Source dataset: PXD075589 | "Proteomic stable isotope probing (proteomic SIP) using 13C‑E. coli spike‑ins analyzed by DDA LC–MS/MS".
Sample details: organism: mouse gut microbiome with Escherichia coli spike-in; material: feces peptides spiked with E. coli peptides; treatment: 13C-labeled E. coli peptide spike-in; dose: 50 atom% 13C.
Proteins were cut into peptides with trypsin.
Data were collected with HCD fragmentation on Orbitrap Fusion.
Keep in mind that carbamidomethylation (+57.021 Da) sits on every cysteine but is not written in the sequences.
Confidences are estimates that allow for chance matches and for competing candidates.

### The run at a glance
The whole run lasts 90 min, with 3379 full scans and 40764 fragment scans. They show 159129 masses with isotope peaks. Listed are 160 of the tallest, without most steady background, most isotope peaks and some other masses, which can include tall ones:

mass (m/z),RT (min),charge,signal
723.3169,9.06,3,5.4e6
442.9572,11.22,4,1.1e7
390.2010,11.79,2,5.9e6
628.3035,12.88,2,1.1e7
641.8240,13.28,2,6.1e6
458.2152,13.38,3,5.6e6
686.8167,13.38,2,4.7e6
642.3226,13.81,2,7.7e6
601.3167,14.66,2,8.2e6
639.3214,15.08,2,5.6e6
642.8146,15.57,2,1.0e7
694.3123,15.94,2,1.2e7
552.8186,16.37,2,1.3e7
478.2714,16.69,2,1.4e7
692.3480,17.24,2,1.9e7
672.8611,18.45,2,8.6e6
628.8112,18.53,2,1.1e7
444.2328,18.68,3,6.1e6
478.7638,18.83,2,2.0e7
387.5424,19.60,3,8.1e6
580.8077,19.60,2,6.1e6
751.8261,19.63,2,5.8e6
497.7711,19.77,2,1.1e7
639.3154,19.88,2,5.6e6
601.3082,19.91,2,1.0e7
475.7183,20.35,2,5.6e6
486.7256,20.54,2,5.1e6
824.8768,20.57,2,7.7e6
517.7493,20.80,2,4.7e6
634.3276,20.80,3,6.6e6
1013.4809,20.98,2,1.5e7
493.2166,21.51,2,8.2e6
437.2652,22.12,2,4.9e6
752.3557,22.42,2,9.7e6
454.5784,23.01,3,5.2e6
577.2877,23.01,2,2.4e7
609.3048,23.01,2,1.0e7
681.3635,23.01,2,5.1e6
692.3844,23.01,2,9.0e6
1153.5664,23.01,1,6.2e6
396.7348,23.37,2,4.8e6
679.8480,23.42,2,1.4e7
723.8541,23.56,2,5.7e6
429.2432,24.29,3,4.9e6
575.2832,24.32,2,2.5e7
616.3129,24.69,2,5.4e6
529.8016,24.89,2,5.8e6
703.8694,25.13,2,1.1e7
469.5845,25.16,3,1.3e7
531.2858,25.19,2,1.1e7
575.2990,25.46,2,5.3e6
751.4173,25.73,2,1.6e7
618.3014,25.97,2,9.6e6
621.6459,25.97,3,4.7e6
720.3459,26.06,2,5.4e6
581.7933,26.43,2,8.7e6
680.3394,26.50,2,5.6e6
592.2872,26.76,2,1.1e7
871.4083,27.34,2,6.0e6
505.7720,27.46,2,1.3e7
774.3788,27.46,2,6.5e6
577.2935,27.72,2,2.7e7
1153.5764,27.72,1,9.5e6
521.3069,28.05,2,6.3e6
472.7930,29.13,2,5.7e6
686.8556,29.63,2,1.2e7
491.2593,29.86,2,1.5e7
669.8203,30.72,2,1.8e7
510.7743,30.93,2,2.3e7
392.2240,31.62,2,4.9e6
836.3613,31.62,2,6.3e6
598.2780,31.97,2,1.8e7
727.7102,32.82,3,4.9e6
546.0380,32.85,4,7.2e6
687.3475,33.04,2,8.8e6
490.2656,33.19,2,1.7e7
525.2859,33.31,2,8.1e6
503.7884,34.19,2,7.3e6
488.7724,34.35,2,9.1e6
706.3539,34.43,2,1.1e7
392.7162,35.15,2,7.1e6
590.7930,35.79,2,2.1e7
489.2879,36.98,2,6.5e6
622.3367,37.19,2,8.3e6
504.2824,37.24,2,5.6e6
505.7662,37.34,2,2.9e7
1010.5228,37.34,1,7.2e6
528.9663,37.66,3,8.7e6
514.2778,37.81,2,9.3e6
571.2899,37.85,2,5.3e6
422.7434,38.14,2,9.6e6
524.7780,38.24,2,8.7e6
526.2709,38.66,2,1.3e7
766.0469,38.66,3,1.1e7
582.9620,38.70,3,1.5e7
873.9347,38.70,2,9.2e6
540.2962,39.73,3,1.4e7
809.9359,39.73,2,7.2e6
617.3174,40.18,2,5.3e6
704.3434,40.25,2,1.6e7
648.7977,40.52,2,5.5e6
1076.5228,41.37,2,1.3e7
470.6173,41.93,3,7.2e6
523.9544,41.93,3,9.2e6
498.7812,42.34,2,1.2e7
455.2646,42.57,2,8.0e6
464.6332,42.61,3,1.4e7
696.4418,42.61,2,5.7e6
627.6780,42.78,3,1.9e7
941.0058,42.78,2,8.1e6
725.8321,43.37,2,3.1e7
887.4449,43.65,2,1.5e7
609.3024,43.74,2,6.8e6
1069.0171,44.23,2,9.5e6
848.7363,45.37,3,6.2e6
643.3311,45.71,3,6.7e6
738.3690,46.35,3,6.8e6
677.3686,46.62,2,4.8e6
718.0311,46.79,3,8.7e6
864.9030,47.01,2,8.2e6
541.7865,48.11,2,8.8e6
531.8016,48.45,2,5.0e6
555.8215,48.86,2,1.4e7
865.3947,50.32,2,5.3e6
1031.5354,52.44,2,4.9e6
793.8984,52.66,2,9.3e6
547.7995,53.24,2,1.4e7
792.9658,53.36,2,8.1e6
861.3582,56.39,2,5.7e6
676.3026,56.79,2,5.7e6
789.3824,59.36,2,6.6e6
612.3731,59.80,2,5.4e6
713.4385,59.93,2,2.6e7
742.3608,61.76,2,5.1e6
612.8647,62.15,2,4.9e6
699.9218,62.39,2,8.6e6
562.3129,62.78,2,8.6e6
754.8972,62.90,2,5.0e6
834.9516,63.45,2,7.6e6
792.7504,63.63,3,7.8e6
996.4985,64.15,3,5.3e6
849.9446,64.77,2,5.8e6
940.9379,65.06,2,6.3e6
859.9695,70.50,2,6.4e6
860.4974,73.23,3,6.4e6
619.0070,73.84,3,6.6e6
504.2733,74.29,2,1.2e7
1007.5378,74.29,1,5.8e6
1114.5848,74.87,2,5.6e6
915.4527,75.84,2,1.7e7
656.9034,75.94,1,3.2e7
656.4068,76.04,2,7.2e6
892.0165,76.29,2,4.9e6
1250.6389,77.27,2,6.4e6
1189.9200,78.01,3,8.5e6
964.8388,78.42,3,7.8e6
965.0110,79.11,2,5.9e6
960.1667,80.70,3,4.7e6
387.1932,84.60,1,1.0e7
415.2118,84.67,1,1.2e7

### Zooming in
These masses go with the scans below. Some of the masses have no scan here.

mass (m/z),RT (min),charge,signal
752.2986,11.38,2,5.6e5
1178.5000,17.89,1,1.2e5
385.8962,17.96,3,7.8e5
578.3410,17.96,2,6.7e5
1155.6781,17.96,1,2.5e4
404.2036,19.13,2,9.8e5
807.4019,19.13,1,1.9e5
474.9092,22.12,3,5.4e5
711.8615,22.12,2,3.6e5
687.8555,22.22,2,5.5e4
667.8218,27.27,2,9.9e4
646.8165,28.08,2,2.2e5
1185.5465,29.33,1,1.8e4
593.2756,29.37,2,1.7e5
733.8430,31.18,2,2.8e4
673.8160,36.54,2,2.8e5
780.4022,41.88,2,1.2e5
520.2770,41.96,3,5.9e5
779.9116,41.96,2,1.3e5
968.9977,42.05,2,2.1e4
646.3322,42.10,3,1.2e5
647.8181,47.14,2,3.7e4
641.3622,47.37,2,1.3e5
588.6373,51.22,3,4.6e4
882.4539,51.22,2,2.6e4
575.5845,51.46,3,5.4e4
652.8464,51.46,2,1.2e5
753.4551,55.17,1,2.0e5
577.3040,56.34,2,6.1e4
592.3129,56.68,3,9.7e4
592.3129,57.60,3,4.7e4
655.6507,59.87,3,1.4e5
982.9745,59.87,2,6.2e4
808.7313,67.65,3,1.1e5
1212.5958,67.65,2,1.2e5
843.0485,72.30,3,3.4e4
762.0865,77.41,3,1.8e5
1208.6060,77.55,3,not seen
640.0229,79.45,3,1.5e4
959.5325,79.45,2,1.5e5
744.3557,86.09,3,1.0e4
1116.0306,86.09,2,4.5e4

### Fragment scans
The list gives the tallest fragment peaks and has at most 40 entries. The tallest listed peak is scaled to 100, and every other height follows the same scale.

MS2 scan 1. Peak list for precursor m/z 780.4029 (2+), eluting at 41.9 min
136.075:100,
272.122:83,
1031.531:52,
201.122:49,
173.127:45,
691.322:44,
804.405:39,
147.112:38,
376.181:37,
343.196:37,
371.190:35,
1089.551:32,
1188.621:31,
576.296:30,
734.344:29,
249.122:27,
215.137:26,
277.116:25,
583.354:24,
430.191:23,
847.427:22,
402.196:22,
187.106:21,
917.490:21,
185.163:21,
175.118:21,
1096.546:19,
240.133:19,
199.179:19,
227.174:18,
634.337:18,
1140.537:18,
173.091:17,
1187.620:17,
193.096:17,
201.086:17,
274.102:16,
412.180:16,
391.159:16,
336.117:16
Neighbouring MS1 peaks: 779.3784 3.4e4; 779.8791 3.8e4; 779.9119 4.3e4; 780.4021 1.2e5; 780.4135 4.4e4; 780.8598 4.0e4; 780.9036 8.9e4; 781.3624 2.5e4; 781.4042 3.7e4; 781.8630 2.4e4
Interpretation: VGDVVEIIGYHETK selected as M+1
Probability: 0.65
Fragment matches: {"y1 +K": 147.112, "y6": 734.344, "y7 +I": 847.427, "y9 +EI": 1089.551, "y10 +V": 1188.621, "b3 +VGD": 272.122, "b4 +V": 371.190, "a4": 343.196, "Y immonium": 136.075}

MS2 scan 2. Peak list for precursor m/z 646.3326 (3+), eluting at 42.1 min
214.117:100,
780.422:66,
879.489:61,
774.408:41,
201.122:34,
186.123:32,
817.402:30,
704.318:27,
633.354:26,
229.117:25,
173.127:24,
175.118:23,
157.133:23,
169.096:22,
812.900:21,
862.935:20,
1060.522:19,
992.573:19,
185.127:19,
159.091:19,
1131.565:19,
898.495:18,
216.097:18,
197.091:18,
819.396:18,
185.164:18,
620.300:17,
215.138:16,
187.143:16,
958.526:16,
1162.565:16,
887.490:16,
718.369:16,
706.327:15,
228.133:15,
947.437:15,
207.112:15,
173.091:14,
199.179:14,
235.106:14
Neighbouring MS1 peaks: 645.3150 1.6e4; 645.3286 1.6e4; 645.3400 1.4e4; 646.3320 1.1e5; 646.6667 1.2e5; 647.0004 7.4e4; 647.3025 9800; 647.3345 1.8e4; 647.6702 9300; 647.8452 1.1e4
Interpretation: VNVNTECQIVFADATKK
Probability: 0.90
Fragment matches: {"y6": 633.354, "y7 +F": 780.422, "y8 +V": 879.489, "y9 +I": 992.573, "y14^2+": 812.900, "b2 +VN": 214.117, "b2-17": 197.091, "a2": 186.123}

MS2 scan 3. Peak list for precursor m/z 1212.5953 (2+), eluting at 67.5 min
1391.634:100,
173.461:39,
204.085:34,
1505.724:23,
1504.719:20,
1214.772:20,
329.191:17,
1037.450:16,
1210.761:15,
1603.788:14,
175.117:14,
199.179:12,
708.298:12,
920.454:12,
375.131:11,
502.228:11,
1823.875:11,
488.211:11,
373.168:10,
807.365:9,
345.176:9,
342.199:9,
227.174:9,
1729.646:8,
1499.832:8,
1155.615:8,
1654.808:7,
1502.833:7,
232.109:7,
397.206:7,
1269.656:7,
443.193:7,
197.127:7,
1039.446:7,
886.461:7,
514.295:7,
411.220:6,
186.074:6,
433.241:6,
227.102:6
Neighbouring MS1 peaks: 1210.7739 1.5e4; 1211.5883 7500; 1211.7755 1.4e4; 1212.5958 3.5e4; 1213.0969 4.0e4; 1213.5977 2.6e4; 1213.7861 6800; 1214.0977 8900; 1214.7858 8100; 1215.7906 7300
Interpretation: LIDCVGYVIPSAVGYETEEGPR
Probability: 0.90
Fragment matches: {"y1 +R": 175.117, "y3 +GP": 329.191, "y9": 1037.450, "y13": 1391.634, "y14 +I": 1504.719, "y15 +V": 1603.788, "y17 +GY": 1823.875, "b2 +LI": 227.174, "b3 +D": 342.199, "b4 +C": 502.228, "b8": 920.454, "a2": 199.179, "internal DCV": 375.131, "internal GYVI": 433.241, "internal IDCV": 488.211, "y14 iso1": 1505.724}

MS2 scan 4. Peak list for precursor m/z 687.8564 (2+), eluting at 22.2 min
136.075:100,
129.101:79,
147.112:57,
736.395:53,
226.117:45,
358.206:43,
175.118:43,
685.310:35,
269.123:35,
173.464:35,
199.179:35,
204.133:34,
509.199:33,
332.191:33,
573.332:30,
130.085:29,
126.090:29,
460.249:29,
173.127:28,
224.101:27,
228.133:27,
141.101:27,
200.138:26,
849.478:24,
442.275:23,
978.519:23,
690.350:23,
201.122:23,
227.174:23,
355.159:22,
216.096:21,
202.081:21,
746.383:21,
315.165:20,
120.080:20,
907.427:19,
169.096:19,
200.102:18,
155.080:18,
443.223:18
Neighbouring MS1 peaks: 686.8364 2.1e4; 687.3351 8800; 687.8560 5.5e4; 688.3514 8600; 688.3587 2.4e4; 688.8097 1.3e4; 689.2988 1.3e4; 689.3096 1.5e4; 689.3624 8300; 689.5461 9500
Interpretation: NGPQEIYIQQGK
Probability: 0.99
Fragment matches: {"y1 +K": 147.112, "y2 +G": 204.133, "y3 +Q": 332.191, "y4 +Q": 460.249, "y5 +I": 573.332, "y6 +Y": 736.395, "y7 +I": 849.478, "y8 +E": 978.519, "b3 +NGP": 269.123, "y1-18": 129.101, "y1-17": 130.085, "y3-17": 315.165, "y4-17": 443.223, "b5-17": 509.199, "internal GP": 155.080, "internal PQ": 226.117, "internal PQE": 355.159, "Y immonium": 136.075}

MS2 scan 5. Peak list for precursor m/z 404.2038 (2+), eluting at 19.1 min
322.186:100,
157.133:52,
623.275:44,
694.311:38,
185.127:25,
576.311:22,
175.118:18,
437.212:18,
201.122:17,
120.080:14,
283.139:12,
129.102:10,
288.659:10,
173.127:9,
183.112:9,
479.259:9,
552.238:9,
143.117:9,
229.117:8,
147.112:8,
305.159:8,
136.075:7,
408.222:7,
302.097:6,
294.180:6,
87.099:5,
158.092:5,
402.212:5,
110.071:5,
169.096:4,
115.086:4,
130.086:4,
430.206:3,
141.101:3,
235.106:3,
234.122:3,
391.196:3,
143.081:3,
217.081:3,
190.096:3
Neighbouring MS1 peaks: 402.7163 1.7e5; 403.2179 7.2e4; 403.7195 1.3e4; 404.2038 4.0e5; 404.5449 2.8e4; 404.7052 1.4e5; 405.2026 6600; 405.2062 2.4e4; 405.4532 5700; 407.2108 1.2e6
Interpretation: LAADDFR
Probability: 0.95
Fragment matches: {"y1 +R": 175.118, "y2 +F": 322.186, "y3 +D": 437.212, "y4 +D": 552.238, "y5 +A": 623.275, "y6 +A": 694.311, "b2 +LA": 185.127, "y1-17": 158.092, "y2-17": 305.159, "a2": 157.133, "internal AA-28": 115.086, "internal AA": 143.081, "internal ADD": 302.097, "F immonium": 120.080}

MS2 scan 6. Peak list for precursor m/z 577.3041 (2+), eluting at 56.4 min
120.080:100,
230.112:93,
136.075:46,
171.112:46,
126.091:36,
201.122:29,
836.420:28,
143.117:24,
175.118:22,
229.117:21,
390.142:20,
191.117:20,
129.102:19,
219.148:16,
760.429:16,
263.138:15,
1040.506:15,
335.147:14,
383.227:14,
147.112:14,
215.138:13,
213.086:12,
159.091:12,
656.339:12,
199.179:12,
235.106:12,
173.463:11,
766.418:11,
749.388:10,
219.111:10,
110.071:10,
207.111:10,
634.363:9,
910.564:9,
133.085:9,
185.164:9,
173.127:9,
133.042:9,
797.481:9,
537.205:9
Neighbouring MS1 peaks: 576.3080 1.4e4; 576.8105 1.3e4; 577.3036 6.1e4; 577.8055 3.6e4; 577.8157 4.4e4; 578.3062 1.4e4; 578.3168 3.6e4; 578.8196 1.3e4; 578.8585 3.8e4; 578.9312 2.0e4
Interpretation: LGFSDFQIAR
Probability: 0.99
Fragment matches: {"y1 +R": 175.118, "y5": 634.363, "y6 +D": 749.388, "y7 +S": 836.420, "y9 +GF": 1040.506, "b2 +LG": 171.112, "a2": 143.117, "F immonium": 120.080}

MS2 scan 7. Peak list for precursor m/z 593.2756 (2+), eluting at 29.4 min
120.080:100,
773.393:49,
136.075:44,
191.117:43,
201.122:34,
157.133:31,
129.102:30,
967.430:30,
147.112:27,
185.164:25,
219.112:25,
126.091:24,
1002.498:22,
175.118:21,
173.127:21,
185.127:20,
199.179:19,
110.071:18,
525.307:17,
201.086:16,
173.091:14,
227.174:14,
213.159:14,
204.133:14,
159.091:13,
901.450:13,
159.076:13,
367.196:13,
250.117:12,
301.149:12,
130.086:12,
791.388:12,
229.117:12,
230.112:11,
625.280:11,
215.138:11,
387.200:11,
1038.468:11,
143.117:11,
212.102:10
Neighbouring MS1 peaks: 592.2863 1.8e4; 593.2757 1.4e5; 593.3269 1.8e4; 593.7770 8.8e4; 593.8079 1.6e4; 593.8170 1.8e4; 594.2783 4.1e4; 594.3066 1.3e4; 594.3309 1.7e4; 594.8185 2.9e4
Interpretation: FANDLEEYGK
Probability: 0.99
Fragment matches: {"y1 +K": 147.112, "y2 +G": 204.133, "y3 +Y": 367.196, "y5 +EE": 625.280, "y8 +NDL": 967.430, "y9 +A": 1038.468, "b2 +FA": 219.112, "y1-18": 129.102, "y1-17": 130.086, "a2": 191.117, "F immonium": 120.080, "Y immonium": 136.075}

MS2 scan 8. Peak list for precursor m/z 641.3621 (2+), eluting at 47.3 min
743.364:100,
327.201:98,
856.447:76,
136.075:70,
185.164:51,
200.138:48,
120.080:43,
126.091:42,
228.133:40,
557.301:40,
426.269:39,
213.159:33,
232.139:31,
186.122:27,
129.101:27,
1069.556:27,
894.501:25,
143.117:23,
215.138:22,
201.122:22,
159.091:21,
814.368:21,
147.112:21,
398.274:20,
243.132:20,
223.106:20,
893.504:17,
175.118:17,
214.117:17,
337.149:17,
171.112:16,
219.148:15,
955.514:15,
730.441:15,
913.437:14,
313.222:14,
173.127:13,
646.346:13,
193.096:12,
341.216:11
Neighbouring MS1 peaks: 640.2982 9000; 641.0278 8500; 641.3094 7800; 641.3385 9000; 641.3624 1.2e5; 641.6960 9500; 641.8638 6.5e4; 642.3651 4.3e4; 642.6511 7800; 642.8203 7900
Interpretation: VINVLGEPIDGR
Probability: 0.99
Fragment matches: {"y1 +R": 175.118, "y2 +G": 232.139, "y5 +PID": 557.301, "y7 +GE": 743.364, "y8 +L": 856.447, "y9 +V": 955.514, "y10 +N": 1069.556, "b2 +VI": 213.159, "b3 +N": 327.201, "b4 +V": 426.269, "a2": 185.164, "a4": 398.274, "internal LG-28": 143.117, "internal LG": 171.112, "internal NV-28": 186.122, "internal IN-28": 200.138, "internal NV": 214.117, "internal IN": 228.133}

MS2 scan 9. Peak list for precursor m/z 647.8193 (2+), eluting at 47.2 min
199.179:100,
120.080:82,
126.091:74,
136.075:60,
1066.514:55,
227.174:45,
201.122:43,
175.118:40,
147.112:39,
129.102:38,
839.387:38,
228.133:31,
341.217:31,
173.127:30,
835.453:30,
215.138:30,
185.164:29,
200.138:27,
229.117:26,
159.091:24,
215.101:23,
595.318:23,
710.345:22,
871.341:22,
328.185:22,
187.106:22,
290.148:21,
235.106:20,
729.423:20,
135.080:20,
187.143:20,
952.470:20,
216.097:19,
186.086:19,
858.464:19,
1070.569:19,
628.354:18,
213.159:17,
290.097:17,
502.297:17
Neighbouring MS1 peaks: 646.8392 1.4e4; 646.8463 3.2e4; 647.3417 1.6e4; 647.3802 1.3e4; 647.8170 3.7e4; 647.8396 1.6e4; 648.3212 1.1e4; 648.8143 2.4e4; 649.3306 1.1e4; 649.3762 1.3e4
Interpretation: SSDFENILNGAK
Probability: 0.90
Fragment matches: {"y1 +K": 147.112, "y5": 502.297, "y7 +NI": 729.423, "y8 +E": 858.464, "b3 +SSD": 290.097, "y1-18": 129.102, "y2-18": 200.138, "y2-17": 201.122, "F immonium": 120.080}

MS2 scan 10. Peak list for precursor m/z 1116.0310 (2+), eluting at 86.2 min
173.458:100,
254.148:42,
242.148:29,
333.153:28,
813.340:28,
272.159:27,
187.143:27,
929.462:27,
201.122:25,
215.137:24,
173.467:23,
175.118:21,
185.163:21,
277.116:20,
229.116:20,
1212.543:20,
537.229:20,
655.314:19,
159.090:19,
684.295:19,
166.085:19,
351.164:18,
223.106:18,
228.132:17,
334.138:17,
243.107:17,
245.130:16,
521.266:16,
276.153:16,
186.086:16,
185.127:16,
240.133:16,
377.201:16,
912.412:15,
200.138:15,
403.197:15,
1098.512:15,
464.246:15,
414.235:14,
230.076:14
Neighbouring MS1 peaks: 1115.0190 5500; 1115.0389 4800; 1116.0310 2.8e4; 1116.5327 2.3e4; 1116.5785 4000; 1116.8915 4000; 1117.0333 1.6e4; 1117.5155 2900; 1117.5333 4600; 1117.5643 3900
Interpretation: ASIMFNQNINSVVEFCTEK
Probability: 0.99
Fragment matches: {"y2 +EK": 276.153, "y3 +T": 377.201, "y4 +C": 537.229, "y5 +F": 684.295, "y6 +E": 813.340, "y7 +V": 912.412, "y9 +SV": 1098.512, "y10 +N": 1212.543, "b3 +ASI": 272.159, "b4 +M": 403.197, "b3-18": 254.148}

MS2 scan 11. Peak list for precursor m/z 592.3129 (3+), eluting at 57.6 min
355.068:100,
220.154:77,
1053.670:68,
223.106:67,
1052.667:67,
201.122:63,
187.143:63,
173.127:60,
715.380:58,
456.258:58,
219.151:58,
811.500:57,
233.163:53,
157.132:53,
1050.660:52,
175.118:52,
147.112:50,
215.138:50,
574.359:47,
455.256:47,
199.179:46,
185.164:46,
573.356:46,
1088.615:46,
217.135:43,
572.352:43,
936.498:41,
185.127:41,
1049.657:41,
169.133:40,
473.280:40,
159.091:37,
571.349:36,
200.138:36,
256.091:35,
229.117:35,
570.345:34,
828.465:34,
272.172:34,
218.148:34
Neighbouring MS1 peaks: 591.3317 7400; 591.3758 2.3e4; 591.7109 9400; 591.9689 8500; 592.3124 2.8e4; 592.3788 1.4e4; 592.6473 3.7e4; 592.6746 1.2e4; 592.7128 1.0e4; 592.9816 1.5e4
Interpretation: YSADIHFLINQANLR
Probability: 0.90
Fragment matches: {"y1 +R": 175.118, "y4 +ANL": 473.280, "y6 +NQ": 715.380, "y7 +I": 828.465, "y9 +FL": 1088.615, "y4-17": 456.258, "a2": 223.106}

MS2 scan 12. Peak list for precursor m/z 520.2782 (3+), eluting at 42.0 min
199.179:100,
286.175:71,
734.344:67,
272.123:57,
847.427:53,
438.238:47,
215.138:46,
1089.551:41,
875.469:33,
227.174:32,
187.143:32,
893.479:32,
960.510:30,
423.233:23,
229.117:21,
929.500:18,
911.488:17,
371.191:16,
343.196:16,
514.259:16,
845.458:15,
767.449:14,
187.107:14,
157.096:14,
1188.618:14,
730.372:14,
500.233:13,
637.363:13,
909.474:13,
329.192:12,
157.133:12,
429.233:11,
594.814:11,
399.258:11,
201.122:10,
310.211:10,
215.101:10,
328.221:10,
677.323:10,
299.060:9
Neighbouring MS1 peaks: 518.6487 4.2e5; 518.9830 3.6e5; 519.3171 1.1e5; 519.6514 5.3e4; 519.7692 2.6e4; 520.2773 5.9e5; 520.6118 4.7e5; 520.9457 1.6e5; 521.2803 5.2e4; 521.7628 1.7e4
Interpretation: VGDVVEIIGYHETK
Probability: 0.99
Fragment matches: {"y4": 514.259, "y5 +Y": 677.323, "y6 +G": 734.344, "y7 +I": 847.427, "y8 +I": 960.510, "y9 +E": 1089.551, "y10 +V": 1188.618, "y10^2+": 594.814, "y13^2+ +GDV": 730.372, "b2 +VG": 157.096, "b3 +D": 272.123, "b4 +V": 371.191, "a4": 343.196}

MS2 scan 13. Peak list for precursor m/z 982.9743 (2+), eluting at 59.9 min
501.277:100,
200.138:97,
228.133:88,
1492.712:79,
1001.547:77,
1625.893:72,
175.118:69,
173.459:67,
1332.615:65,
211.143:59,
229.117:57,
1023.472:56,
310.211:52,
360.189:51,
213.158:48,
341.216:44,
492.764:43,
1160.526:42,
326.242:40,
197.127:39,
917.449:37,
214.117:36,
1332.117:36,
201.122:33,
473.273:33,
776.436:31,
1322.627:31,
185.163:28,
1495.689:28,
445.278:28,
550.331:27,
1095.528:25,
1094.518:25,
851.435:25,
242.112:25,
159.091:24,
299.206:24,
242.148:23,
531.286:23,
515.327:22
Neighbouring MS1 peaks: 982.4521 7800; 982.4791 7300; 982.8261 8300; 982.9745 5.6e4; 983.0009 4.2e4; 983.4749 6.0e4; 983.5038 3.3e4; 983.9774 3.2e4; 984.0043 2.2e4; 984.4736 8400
Interpretation: NILETSFHSEFEEINR
Probability: 0.90
Fragment matches: {"y1 +R": 175.118, "y4 +EIN": 531.286, "y8": 1023.472, "y9 +H": 1160.526, "b2 +NI": 228.133, "b3 +L": 341.216, "a2": 200.138}

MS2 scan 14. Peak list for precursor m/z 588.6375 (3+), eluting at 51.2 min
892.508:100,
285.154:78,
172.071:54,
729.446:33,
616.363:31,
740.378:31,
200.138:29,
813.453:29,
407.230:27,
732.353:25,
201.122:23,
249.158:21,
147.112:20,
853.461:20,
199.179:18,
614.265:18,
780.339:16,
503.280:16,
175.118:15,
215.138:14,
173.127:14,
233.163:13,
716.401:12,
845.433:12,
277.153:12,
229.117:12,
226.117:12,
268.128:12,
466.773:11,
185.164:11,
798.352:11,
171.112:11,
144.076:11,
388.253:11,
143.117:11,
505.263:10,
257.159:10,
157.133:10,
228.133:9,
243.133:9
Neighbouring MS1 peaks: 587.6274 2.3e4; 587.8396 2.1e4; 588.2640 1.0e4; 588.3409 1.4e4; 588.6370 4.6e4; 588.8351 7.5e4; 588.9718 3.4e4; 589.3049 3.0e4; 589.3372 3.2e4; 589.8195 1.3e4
Interpretation: HNFSAGPSILSEYTIK
Probability: 0.90
Fragment matches: {"y1 +K": 147.112, "y6": 740.378, "y7 +L": 853.461, "b6": 614.265, "b8 +PS": 798.352, "b8-18": 780.339}
Apparently also in the isolation window: NGIYIIDLQK [z=2] - b2 172.071, b3 285.154, y3 388.253, y4 503.280, y5 616.363, y6 729.446, y7 892.508

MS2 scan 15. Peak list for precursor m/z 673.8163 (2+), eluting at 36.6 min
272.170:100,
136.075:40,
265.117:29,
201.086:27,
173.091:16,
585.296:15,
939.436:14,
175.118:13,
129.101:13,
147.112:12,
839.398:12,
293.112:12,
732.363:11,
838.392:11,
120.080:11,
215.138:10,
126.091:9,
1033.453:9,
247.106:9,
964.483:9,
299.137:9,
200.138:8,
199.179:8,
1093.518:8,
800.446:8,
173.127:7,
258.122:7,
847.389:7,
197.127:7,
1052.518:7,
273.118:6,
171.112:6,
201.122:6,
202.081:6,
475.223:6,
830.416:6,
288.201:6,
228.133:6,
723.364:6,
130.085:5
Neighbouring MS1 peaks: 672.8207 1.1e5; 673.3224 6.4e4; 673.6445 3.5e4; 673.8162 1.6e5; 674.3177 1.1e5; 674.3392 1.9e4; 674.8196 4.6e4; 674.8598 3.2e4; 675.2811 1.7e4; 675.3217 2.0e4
Interpretation: AELGEDFPTDPR
Probability: 0.99
Fragment matches: {"y1 +R": 175.118, "y2 +P": 272.170, "y5 +PTD": 585.296, "y6 +F": 732.363, "y7 +D": 847.389, "y9 +GE": 1033.453, "b2 +AE": 201.086, "a2": 173.091, "internal LG": 171.112, "F immonium": 120.080}

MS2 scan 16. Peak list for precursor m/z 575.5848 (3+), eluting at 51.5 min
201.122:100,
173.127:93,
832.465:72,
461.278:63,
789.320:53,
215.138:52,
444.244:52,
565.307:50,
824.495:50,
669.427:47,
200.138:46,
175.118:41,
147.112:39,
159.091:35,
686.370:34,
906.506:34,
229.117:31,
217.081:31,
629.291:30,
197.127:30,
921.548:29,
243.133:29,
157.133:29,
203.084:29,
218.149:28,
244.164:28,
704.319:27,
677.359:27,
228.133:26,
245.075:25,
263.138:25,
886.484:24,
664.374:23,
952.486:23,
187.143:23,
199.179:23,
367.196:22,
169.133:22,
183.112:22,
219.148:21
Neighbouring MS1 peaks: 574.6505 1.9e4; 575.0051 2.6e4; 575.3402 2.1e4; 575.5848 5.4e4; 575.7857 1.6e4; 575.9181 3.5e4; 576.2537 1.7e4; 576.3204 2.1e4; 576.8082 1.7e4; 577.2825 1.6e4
Interpretation: EHPAWDSLCFDYGK
Probability: 0.90
Fragment matches: {"y1 +K": 147.112, "y3 +YG": 367.196, "y5 +FD": 629.291, "y6 +C": 789.320, "W immonium": 159.091}

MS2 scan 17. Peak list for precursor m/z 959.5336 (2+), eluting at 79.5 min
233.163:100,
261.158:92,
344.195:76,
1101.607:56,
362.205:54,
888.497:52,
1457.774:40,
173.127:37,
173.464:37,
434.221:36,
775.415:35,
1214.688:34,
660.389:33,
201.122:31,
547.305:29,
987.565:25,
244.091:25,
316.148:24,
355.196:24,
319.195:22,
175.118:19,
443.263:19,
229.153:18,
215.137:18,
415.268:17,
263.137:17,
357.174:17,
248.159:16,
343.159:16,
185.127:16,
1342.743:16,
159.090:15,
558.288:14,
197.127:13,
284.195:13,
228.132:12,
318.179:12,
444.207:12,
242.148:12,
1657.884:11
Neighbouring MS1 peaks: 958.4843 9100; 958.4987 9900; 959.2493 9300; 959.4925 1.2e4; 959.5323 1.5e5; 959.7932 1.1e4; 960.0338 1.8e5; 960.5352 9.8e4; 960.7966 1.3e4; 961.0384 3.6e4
Interpretation: FLTVDQLNVLDLLDATK
Probability: 0.99
Fragment matches: {"y2 +TK": 248.159, "y3 +A": 319.195, "y4 +D": 434.221, "y5 +L": 547.305, "y6 +L": 660.389, "y7 +D": 775.415, "y8 +L": 888.497, "y9 +V": 987.565, "y10 +N": 1101.607, "y11 +L": 1214.688, "y12 +Q": 1342.743, "y13 +D": 1457.774, "y15 +TV": 1657.884, "b2 +FL": 261.158, "b3 +T": 362.205, "b3-18": 344.195, "b4-18": 443.263, "b5-18": 558.288, "a2": 233.163, "internal TV-28": 173.127, "internal LT-18": 197.127, "internal TV": 201.122, "internal LT": 215.137, "internal LN": 228.132, "internal QL": 242.148, "internal DQ": 244.091, "internal TVD": 316.148, "internal VDQ": 343.159, "internal DQL": 357.174, "internal TVDQ": 444.207}

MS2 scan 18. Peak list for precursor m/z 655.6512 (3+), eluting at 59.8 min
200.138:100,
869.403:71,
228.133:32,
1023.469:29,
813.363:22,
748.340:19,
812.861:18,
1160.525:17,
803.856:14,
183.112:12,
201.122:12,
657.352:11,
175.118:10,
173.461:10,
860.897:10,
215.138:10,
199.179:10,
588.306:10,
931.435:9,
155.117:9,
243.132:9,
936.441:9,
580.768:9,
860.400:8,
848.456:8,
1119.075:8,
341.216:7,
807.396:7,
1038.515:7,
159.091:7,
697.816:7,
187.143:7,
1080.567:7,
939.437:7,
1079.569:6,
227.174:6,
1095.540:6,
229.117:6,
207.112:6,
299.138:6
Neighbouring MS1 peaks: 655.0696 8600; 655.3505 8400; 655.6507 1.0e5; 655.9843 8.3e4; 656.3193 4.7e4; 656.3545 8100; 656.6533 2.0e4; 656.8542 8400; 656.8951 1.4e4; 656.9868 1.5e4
Same neutral mass as scan 13, at another charge and at about the same time. Shared peaks include scan 13's b2, b3, y1, y8 and y9.
Interpretation: NILETSFHSEFEEINR
Probability: 0.99
Fragment matches: {"y1 +R": 175.118, "y6": 807.396, "y7 +E": 936.441, "y8 +S": 1023.469, "y9 +H": 1160.525, "y9^2+": 580.768, "y11^2+ +SF": 697.816, "y12^2+ +T": 748.340, "y13^2+ +E": 812.861, "y14^2+ +L": 869.403, "b2 +NI": 228.133, "b3 +L": 341.216, "y13-18^2+": 803.856, "y14-18^2+": 860.400, "y14-17^2+": 860.897, "a2": 200.138, "internal IL-28": 199.179, "internal LE-28": 215.138, "internal IL": 227.174, "internal LE": 243.132, "y13^2+ iso1": 813.363}

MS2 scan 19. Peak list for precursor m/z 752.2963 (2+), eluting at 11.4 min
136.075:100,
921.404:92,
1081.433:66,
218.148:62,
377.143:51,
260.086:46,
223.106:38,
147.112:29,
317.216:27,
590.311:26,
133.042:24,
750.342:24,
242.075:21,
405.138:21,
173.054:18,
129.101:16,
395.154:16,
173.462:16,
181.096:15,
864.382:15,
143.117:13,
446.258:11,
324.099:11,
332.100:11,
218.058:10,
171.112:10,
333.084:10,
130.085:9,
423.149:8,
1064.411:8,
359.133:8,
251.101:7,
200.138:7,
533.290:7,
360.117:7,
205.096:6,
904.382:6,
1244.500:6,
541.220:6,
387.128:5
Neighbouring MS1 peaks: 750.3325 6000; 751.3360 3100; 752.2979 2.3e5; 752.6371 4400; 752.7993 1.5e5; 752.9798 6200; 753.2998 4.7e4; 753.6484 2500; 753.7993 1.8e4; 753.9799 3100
Interpretation: GDSYCGNCGSEVAK
Probability: 0.99
Fragment matches: {"y1 +K": 147.112, "y2 +A": 218.148, "y3 +V": 317.216, "y4 +E": 446.258, "y5 +S": 533.290, "y6 +G": 590.311, "y7 +C": 750.342, "y8 +N": 864.382, "y9 +G": 921.404, "y10 +C": 1081.433, "y10^2+": 541.220, "y11 +Y": 1244.500, "b2 +GD": 173.054, "b3 +S": 260.086, "b4 +Y": 423.149, "y1-18": 129.101, "y1-17": 130.085, "y2-18": 200.138, "y9-17": 904.382, "y10-17": 1064.411, "b3-18": 242.075, "b4-18": 405.138, "a4": 395.154, "internal VA-28": 143.117, "internal VA": 171.112, "internal CG": 218.058, "internal SY-28": 223.106, "internal SY": 251.101, "internal YC": 324.099, "internal CGN": 332.100, "C(cam) immonium": 133.042, "Y immonium": 136.075}

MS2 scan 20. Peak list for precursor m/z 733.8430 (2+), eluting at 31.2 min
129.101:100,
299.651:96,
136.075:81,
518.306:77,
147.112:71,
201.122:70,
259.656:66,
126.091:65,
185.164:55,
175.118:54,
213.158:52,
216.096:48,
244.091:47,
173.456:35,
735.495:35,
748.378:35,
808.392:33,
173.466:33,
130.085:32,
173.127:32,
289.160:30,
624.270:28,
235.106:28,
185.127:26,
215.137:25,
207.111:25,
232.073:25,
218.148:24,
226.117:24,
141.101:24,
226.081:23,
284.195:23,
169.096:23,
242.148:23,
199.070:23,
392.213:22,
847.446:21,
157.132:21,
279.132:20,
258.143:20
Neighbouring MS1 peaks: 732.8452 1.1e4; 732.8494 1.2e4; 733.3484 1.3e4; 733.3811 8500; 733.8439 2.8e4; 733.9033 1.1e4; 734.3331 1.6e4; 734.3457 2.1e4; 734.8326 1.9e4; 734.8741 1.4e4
Interpretation: NENDFVDIQGTSK
Probability: 0.90
Fragment matches: {"y1 +K": 147.112, "y4 +GTS": 392.213, "y7 +DIQ": 748.378, "y8 +V": 847.446, "b2 +NE": 244.091, "y1-18": 129.101, "y1-17": 130.085, "b2-18": 226.081, "a2": 216.096}

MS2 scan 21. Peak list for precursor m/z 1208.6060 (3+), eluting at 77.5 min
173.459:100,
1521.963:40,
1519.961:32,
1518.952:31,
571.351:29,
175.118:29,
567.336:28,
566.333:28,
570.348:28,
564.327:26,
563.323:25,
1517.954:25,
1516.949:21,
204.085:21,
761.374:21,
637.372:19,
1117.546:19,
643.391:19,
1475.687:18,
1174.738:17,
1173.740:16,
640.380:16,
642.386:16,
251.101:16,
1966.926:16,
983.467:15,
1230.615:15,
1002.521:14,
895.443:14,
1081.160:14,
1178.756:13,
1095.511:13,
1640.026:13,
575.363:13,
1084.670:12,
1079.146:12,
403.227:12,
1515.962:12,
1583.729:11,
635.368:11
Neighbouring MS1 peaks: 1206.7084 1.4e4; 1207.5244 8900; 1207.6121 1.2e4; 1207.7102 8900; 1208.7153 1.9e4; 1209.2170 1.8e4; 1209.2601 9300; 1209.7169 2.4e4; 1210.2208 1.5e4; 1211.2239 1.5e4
Interpretation: unassigned

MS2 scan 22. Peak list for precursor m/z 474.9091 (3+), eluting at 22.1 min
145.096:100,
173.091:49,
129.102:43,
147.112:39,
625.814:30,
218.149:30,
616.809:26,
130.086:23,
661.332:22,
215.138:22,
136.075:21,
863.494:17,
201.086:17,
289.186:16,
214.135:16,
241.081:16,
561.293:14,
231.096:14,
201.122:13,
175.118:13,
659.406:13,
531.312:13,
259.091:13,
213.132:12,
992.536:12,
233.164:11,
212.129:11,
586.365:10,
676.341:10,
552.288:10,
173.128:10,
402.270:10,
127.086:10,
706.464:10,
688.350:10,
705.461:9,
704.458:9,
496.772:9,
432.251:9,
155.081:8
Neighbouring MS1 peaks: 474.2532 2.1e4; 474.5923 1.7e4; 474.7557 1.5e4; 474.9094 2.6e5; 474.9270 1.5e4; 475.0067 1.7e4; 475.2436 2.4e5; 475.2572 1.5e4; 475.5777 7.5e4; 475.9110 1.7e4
Interpretation: TAEEEGFKEIAAK
Probability: 0.99
Fragment matches: {"y1 +K": 147.112, "y2 +A": 218.149, "y3 +A": 289.186, "y3^2+": 145.096, "y4 +I": 402.270, "y5 +E": 531.312, "y6 +K": 659.406, "y8 +GF": 863.494, "y8^2+": 432.251, "y9 +E": 992.536, "y9^2+": 496.772, "y10^2+ +E": 561.293, "y11^2+ +E": 625.814, "y12^2+ +A": 661.332, "b2 +TA": 173.091, "y1-18": 129.102, "y1-17": 130.086, "y2-17": 201.122, "y10-18^2+": 552.288, "y11-18^2+": 616.809, "b2-18": 155.081, "internal AE": 201.086, "internal EE-28": 231.096, "internal EE-18": 241.081, "internal EE": 259.091}

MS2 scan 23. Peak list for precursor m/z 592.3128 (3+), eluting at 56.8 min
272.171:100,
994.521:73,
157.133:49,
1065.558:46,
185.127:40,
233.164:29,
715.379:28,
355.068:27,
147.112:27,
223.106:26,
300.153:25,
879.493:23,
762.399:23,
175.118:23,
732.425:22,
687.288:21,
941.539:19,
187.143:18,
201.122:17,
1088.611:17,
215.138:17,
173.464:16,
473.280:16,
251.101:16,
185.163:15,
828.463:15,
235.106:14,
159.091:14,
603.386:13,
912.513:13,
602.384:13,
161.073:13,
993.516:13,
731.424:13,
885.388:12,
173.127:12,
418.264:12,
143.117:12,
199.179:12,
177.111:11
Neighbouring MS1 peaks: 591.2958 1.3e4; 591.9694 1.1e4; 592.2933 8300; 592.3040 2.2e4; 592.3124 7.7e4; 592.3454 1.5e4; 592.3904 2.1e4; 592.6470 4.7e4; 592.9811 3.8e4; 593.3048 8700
Same precursor as scan 11. Recurring here: scan 11's y1, y4, y6, y7 and y9.
Interpretation: YSADIHFLINQANLR
Probability: 0.99
Fragment matches: {"y1 +R": 175.118, "y4 +ANL": 473.280, "y6 +NQ": 715.379, "y7 +I": 828.463, "y8 +L": 941.539, "y9 +F": 1088.611, "b2 +YS": 251.101, "a2": 223.106}

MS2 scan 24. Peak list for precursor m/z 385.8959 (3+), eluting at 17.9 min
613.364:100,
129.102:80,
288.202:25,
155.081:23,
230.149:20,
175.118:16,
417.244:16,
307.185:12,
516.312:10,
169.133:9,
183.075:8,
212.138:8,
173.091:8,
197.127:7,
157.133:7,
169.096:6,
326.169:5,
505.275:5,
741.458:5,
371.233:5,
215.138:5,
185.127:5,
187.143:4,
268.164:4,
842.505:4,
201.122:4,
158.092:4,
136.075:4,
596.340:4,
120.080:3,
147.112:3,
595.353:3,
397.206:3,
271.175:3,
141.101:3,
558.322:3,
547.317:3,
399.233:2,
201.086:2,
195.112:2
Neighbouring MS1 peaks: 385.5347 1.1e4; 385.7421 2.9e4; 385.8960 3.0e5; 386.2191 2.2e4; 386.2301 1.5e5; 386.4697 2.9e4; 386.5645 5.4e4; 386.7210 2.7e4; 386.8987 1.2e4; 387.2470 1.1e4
Interpretation: EAITKPVELR
Probability: 0.99
Fragment matches: {"y1 +R": 175.118, "y2 +L": 288.202, "y3 +E": 417.244, "y4 +V": 516.312, "y5 +P": 613.364, "y5^2+": 307.185, "y6 +K": 741.458, "y6^2+": 371.233, "y7 +T": 842.505, "b2 +EA": 201.086, "y1-17": 158.092, "y2-17": 271.175, "y3-18": 399.233, "y5-18": 595.353, "y5-17": 596.340, "b2-18": 183.075, "b4-18": 397.206, "a2": 173.091, "internal AI-28": 157.133, "internal PV-28": 169.133, "internal AI": 185.127, "internal IT-28": 187.143, "internal PV": 197.127, "internal TK-18": 212.138, "internal IT": 215.138, "internal TK": 230.149, "internal PVE": 326.169}

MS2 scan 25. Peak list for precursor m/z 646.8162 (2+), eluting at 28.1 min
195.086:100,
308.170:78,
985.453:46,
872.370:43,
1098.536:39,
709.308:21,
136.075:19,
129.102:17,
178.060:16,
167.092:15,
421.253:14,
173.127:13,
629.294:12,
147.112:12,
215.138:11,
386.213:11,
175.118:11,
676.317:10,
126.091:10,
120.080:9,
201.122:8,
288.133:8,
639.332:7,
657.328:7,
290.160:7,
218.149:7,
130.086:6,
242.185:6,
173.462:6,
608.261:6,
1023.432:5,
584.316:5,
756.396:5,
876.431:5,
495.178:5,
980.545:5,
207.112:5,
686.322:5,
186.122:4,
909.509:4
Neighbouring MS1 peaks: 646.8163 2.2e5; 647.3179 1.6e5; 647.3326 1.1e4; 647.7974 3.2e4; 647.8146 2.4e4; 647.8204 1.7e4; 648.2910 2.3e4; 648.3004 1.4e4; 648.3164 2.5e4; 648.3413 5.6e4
Interpretation: GHLLYTLCCR
Probability: 0.50
Lower-ranked matches: GHLIYTLCCR (prob. 0.50)
Fragment matches (first sequence): {"y1 +R": 175.118, "y3 +CC": 495.178, "y4 +L": 608.261, "y5 +T": 709.308, "y6 +Y": 872.370, "y7 +L": 985.453, "y8 +L": 1098.536, "b2 +GH": 195.086, "b3 +L": 308.170, "b4 +L": 421.253, "b5 +Y": 584.316, "b3-18": 290.160, "a2": 167.092, "internal TL": 215.138, "Y immonium": 136.075}

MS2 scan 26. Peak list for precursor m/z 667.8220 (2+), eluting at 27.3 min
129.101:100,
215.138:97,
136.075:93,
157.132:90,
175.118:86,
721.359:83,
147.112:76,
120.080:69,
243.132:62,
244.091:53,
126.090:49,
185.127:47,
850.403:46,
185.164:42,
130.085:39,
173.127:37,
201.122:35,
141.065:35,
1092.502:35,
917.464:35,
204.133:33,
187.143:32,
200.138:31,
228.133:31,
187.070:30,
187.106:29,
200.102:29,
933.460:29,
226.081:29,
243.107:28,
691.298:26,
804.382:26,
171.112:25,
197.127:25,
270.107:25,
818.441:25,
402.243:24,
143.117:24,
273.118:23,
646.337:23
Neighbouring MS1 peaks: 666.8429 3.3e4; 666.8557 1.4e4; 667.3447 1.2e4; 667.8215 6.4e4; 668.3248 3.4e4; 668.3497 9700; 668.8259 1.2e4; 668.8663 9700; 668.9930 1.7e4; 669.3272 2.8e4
Interpretation: IENQEGFDNLR
Probability: 0.99
Fragment matches: {"y1 +R": 175.118, "y3 +NL": 402.243, "y6 +GFD": 721.359, "y7 +E": 850.403, "y9 +NQ": 1092.502, "b2 +IE": 243.132, "a2": 215.138, "F immonium": 120.080}

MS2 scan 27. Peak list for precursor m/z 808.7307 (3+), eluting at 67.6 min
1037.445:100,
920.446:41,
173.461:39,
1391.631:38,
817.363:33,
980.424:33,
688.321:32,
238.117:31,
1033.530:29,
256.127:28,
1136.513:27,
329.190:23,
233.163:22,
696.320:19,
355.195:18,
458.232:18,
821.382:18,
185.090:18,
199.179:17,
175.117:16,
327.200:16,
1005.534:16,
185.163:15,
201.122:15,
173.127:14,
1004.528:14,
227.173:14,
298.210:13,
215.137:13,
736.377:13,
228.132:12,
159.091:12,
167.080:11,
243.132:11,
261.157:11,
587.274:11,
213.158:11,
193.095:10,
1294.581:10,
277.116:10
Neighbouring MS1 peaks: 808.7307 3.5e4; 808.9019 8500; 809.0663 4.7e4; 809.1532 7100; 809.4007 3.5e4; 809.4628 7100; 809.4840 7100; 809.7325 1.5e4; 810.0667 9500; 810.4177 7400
The same neutral mass as scan 3, in a different charge state and at about the same time. Shared peaks include that scan's b2, b8, y1, y3, y9 and y13.
Interpretation: LIDCVGYVIPSAVGYETEEGPR
Probability: 0.99
Fragment matches: {"y1 +R": 175.117, "y3 +GP": 329.190, "y4 +E": 458.232, "y5 +E": 587.274, "y6 +T": 688.321, "y7 +E": 817.363, "y8 +Y": 980.424, "y9 +G": 1037.445, "y10 +V": 1136.513, "y12 +SA": 1294.581, "y13 +P": 1391.631, "y13^2+": 696.320, "b2 +LI": 227.173, "b7": 821.382, "b8 +V": 920.446, "b9 +I": 1033.530, "a2": 199.179, "a9": 1005.534, "internal PS-18": 167.080, "internal PS": 185.090, "internal VI-28": 185.163, "internal VI": 213.158, "internal AVG": 228.132, "internal PSA-18": 238.117, "internal PSA": 256.127, "internal PSAV": 355.195}

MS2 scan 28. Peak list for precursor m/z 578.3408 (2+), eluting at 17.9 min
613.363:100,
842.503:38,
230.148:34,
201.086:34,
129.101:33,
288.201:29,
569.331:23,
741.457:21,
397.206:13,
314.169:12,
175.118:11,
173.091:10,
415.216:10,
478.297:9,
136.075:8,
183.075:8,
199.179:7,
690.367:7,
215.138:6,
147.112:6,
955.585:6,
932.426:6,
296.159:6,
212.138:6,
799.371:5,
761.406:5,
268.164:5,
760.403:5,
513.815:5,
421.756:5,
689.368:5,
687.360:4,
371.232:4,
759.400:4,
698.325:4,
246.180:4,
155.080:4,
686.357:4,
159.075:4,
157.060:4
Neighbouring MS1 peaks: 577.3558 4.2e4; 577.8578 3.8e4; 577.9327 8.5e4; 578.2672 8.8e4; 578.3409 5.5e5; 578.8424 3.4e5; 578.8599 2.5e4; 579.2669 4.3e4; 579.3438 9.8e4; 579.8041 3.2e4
The same neutral mass as scan 24, at another charge and at about the same time. The peaks in common include scan 24's b2, y1, y2, y5, y6, y6^2+ and y7.
Interpretation: EAITKPVELR
Probability: 0.99
Fragment matches: {"y1 +R": 175.118, "y2 +L": 288.201, "y5 +PVE": 613.363, "y6 +K": 741.457, "y6^2+": 371.232, "y7 +T": 842.503, "y7^2+": 421.756, "y8 +I": 955.585, "y8^2+": 478.297, "y9^2+ +A": 513.815, "b2 +EA": 201.086, "b3 +I": 314.169, "b4 +T": 415.216, "b2-18": 183.075, "b3-18": 296.159, "b4-18": 397.206, "a2": 173.091, "prec-18^2+": 569.331, "internal TK-18": 212.138, "internal IT": 215.138, "internal TK": 230.148}

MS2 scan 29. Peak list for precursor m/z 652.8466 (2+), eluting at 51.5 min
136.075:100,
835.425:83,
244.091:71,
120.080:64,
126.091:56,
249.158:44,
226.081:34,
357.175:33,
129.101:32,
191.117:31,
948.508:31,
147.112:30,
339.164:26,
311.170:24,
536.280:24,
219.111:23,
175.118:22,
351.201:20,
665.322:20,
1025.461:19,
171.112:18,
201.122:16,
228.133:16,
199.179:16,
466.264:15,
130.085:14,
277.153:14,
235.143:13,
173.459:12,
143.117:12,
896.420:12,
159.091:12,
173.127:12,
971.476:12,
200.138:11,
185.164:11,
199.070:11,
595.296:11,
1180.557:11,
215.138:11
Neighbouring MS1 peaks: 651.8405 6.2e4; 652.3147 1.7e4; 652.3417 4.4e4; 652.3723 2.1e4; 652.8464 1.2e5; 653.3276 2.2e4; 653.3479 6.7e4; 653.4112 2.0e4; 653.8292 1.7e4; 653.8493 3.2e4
Interpretation: ENLLGLEGQGFK
Probability: 0.99
Fragment matches: {"y1 +K": 147.112, "y3 +GF": 351.201, "y5 +GQ": 536.280, "y6 +E": 665.322, "y8 +GL": 835.425, "y9 +L": 948.508, "b2 +EN": 244.091, "b3 +L": 357.175, "y1-18": 129.101, "y1-17": 130.085, "y2-17": 277.153, "b2-18": 226.081, "b3-18": 339.164, "internal LG-28": 143.117, "internal LG": 171.112, "internal NL-28": 200.138, "internal NL": 228.133, "F immonium": 120.080}

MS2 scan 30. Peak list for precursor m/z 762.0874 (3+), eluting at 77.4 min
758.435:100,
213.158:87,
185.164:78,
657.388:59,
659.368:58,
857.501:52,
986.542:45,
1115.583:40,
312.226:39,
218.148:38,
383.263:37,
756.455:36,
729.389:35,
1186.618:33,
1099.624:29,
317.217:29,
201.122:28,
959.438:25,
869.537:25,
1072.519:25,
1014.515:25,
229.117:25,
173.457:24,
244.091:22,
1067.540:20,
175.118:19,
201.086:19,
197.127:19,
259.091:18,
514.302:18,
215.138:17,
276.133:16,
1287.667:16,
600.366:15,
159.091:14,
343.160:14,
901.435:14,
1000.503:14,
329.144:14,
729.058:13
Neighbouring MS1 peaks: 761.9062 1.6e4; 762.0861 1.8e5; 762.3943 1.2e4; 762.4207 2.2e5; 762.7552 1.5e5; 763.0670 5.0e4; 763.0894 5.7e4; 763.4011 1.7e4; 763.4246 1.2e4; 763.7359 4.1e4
Interpretation: VPNELYDQILTELVGPIKDK
Probability: 0.90
Fragment matches: {"y5": 600.366, "y6 +G": 657.388, "y7 +V": 756.455, "y8 +L": 869.537, "y10 +TE": 1099.624, "y19^3+": 729.058, "b2 +VP": 197.127, "b8": 959.438, "b9 +I": 1072.519}

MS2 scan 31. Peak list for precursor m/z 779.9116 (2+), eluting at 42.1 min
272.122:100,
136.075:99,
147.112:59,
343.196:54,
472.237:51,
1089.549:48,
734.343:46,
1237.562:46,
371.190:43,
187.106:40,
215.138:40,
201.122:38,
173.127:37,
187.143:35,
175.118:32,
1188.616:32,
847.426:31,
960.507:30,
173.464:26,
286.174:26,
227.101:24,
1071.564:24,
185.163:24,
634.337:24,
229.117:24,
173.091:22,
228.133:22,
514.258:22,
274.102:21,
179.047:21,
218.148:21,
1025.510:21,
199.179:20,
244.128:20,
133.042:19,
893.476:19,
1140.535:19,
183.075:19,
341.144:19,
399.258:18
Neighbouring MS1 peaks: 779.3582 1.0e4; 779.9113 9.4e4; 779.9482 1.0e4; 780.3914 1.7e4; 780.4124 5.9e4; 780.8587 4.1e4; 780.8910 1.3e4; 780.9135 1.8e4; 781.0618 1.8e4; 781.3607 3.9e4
The same neutral mass as scan 12, in a different charge state and at about the same time. Shared peaks include that scan's b3, b4, y4, y6, y7, y8, y9 and y10.
Interpretation: VGDVVEIIGYHETK
Probability: 0.99
Fragment matches: {"y1 +K": 147.112, "y4 +HET": 514.258, "y6 +GY": 734.343, "y7 +I": 847.426, "y8 +I": 960.507, "y9 +E": 1089.549, "y10 +V": 1188.616, "b3 +VGD": 272.122, "b4 +V": 371.190, "a3": 244.128, "a4": 343.196, "internal VE-28": 201.122, "internal VE": 229.117, "Y immonium": 136.075}

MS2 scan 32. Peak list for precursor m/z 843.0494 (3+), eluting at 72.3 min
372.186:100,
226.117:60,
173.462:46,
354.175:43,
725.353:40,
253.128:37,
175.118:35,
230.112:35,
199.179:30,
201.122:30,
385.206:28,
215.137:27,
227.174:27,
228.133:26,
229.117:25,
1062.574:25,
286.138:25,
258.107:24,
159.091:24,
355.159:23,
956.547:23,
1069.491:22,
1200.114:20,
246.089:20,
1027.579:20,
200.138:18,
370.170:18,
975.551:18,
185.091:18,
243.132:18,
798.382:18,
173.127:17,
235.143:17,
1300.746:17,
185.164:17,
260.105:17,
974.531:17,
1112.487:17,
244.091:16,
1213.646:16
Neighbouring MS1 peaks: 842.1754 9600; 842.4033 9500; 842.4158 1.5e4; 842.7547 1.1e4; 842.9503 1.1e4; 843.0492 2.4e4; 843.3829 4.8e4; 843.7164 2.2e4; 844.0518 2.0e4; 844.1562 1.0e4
Interpretation: no confident match

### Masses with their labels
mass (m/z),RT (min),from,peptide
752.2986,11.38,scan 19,GDSYCGNCGSEVAK
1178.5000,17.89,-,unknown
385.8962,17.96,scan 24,EAITKPVELR
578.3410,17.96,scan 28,EAITKPVELR
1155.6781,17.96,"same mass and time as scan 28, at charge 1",EAITKPVELR
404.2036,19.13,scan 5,LAADDFR
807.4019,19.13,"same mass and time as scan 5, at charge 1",LAADDFR
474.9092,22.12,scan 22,TAEEEGFKEIAAK
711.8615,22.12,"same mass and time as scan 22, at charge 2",TAEEEGFKEIAAK
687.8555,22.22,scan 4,NGPQEIYIQQGK
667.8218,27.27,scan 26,IENQEGFDNLR
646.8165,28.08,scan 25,GHLLYTLCCR (I or L uncertain)
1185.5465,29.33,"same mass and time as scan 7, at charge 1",FANDLEEYGK
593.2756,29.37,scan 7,FANDLEEYGK
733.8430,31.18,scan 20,NENDFVDIQGTSK
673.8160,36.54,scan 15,AELGEDFPTDPR
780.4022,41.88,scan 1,VGDVVEIIGYHETK selected as M+1 (uncertain)
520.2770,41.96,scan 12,VGDVVEIIGYHETK
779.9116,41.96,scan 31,VGDVVEIIGYHETK
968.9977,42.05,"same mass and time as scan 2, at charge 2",VNVNTECQIVFADATKK
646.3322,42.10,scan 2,VNVNTECQIVFADATKK
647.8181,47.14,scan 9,SSDFENILNGAK
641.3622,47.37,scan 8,VINVLGEPIDGR
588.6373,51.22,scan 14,HNFSAGPSILSEYTIK
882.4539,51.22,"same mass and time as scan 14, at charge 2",HNFSAGPSILSEYTIK
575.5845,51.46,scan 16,EHPAWDSLCFDYGK
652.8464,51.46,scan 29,ENLLGLEGQGFK
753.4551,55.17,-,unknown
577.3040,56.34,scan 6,LGFSDFQIAR
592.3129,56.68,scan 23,YSADIHFLINQANLR
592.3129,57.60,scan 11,YSADIHFLINQANLR
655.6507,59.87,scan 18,NILETSFHSEFEEINR
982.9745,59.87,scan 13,NILETSFHSEFEEINR
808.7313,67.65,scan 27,LIDCVGYVIPSAVGYETEEGPR
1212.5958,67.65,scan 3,LIDCVGYVIPSAVGYETEEGPR
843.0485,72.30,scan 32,unknown
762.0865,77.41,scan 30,VPNELYDQILTELVGPIKDK
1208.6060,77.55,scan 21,unknown
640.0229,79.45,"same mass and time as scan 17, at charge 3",FLTVDQLNVLDLLDATK
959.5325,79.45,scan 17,FLTVDQLNVLDLLDATK
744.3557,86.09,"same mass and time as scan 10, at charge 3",ASIMFNQNINSVVEFCTEK
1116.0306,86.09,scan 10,ASIMFNQNINSVVEFCTEK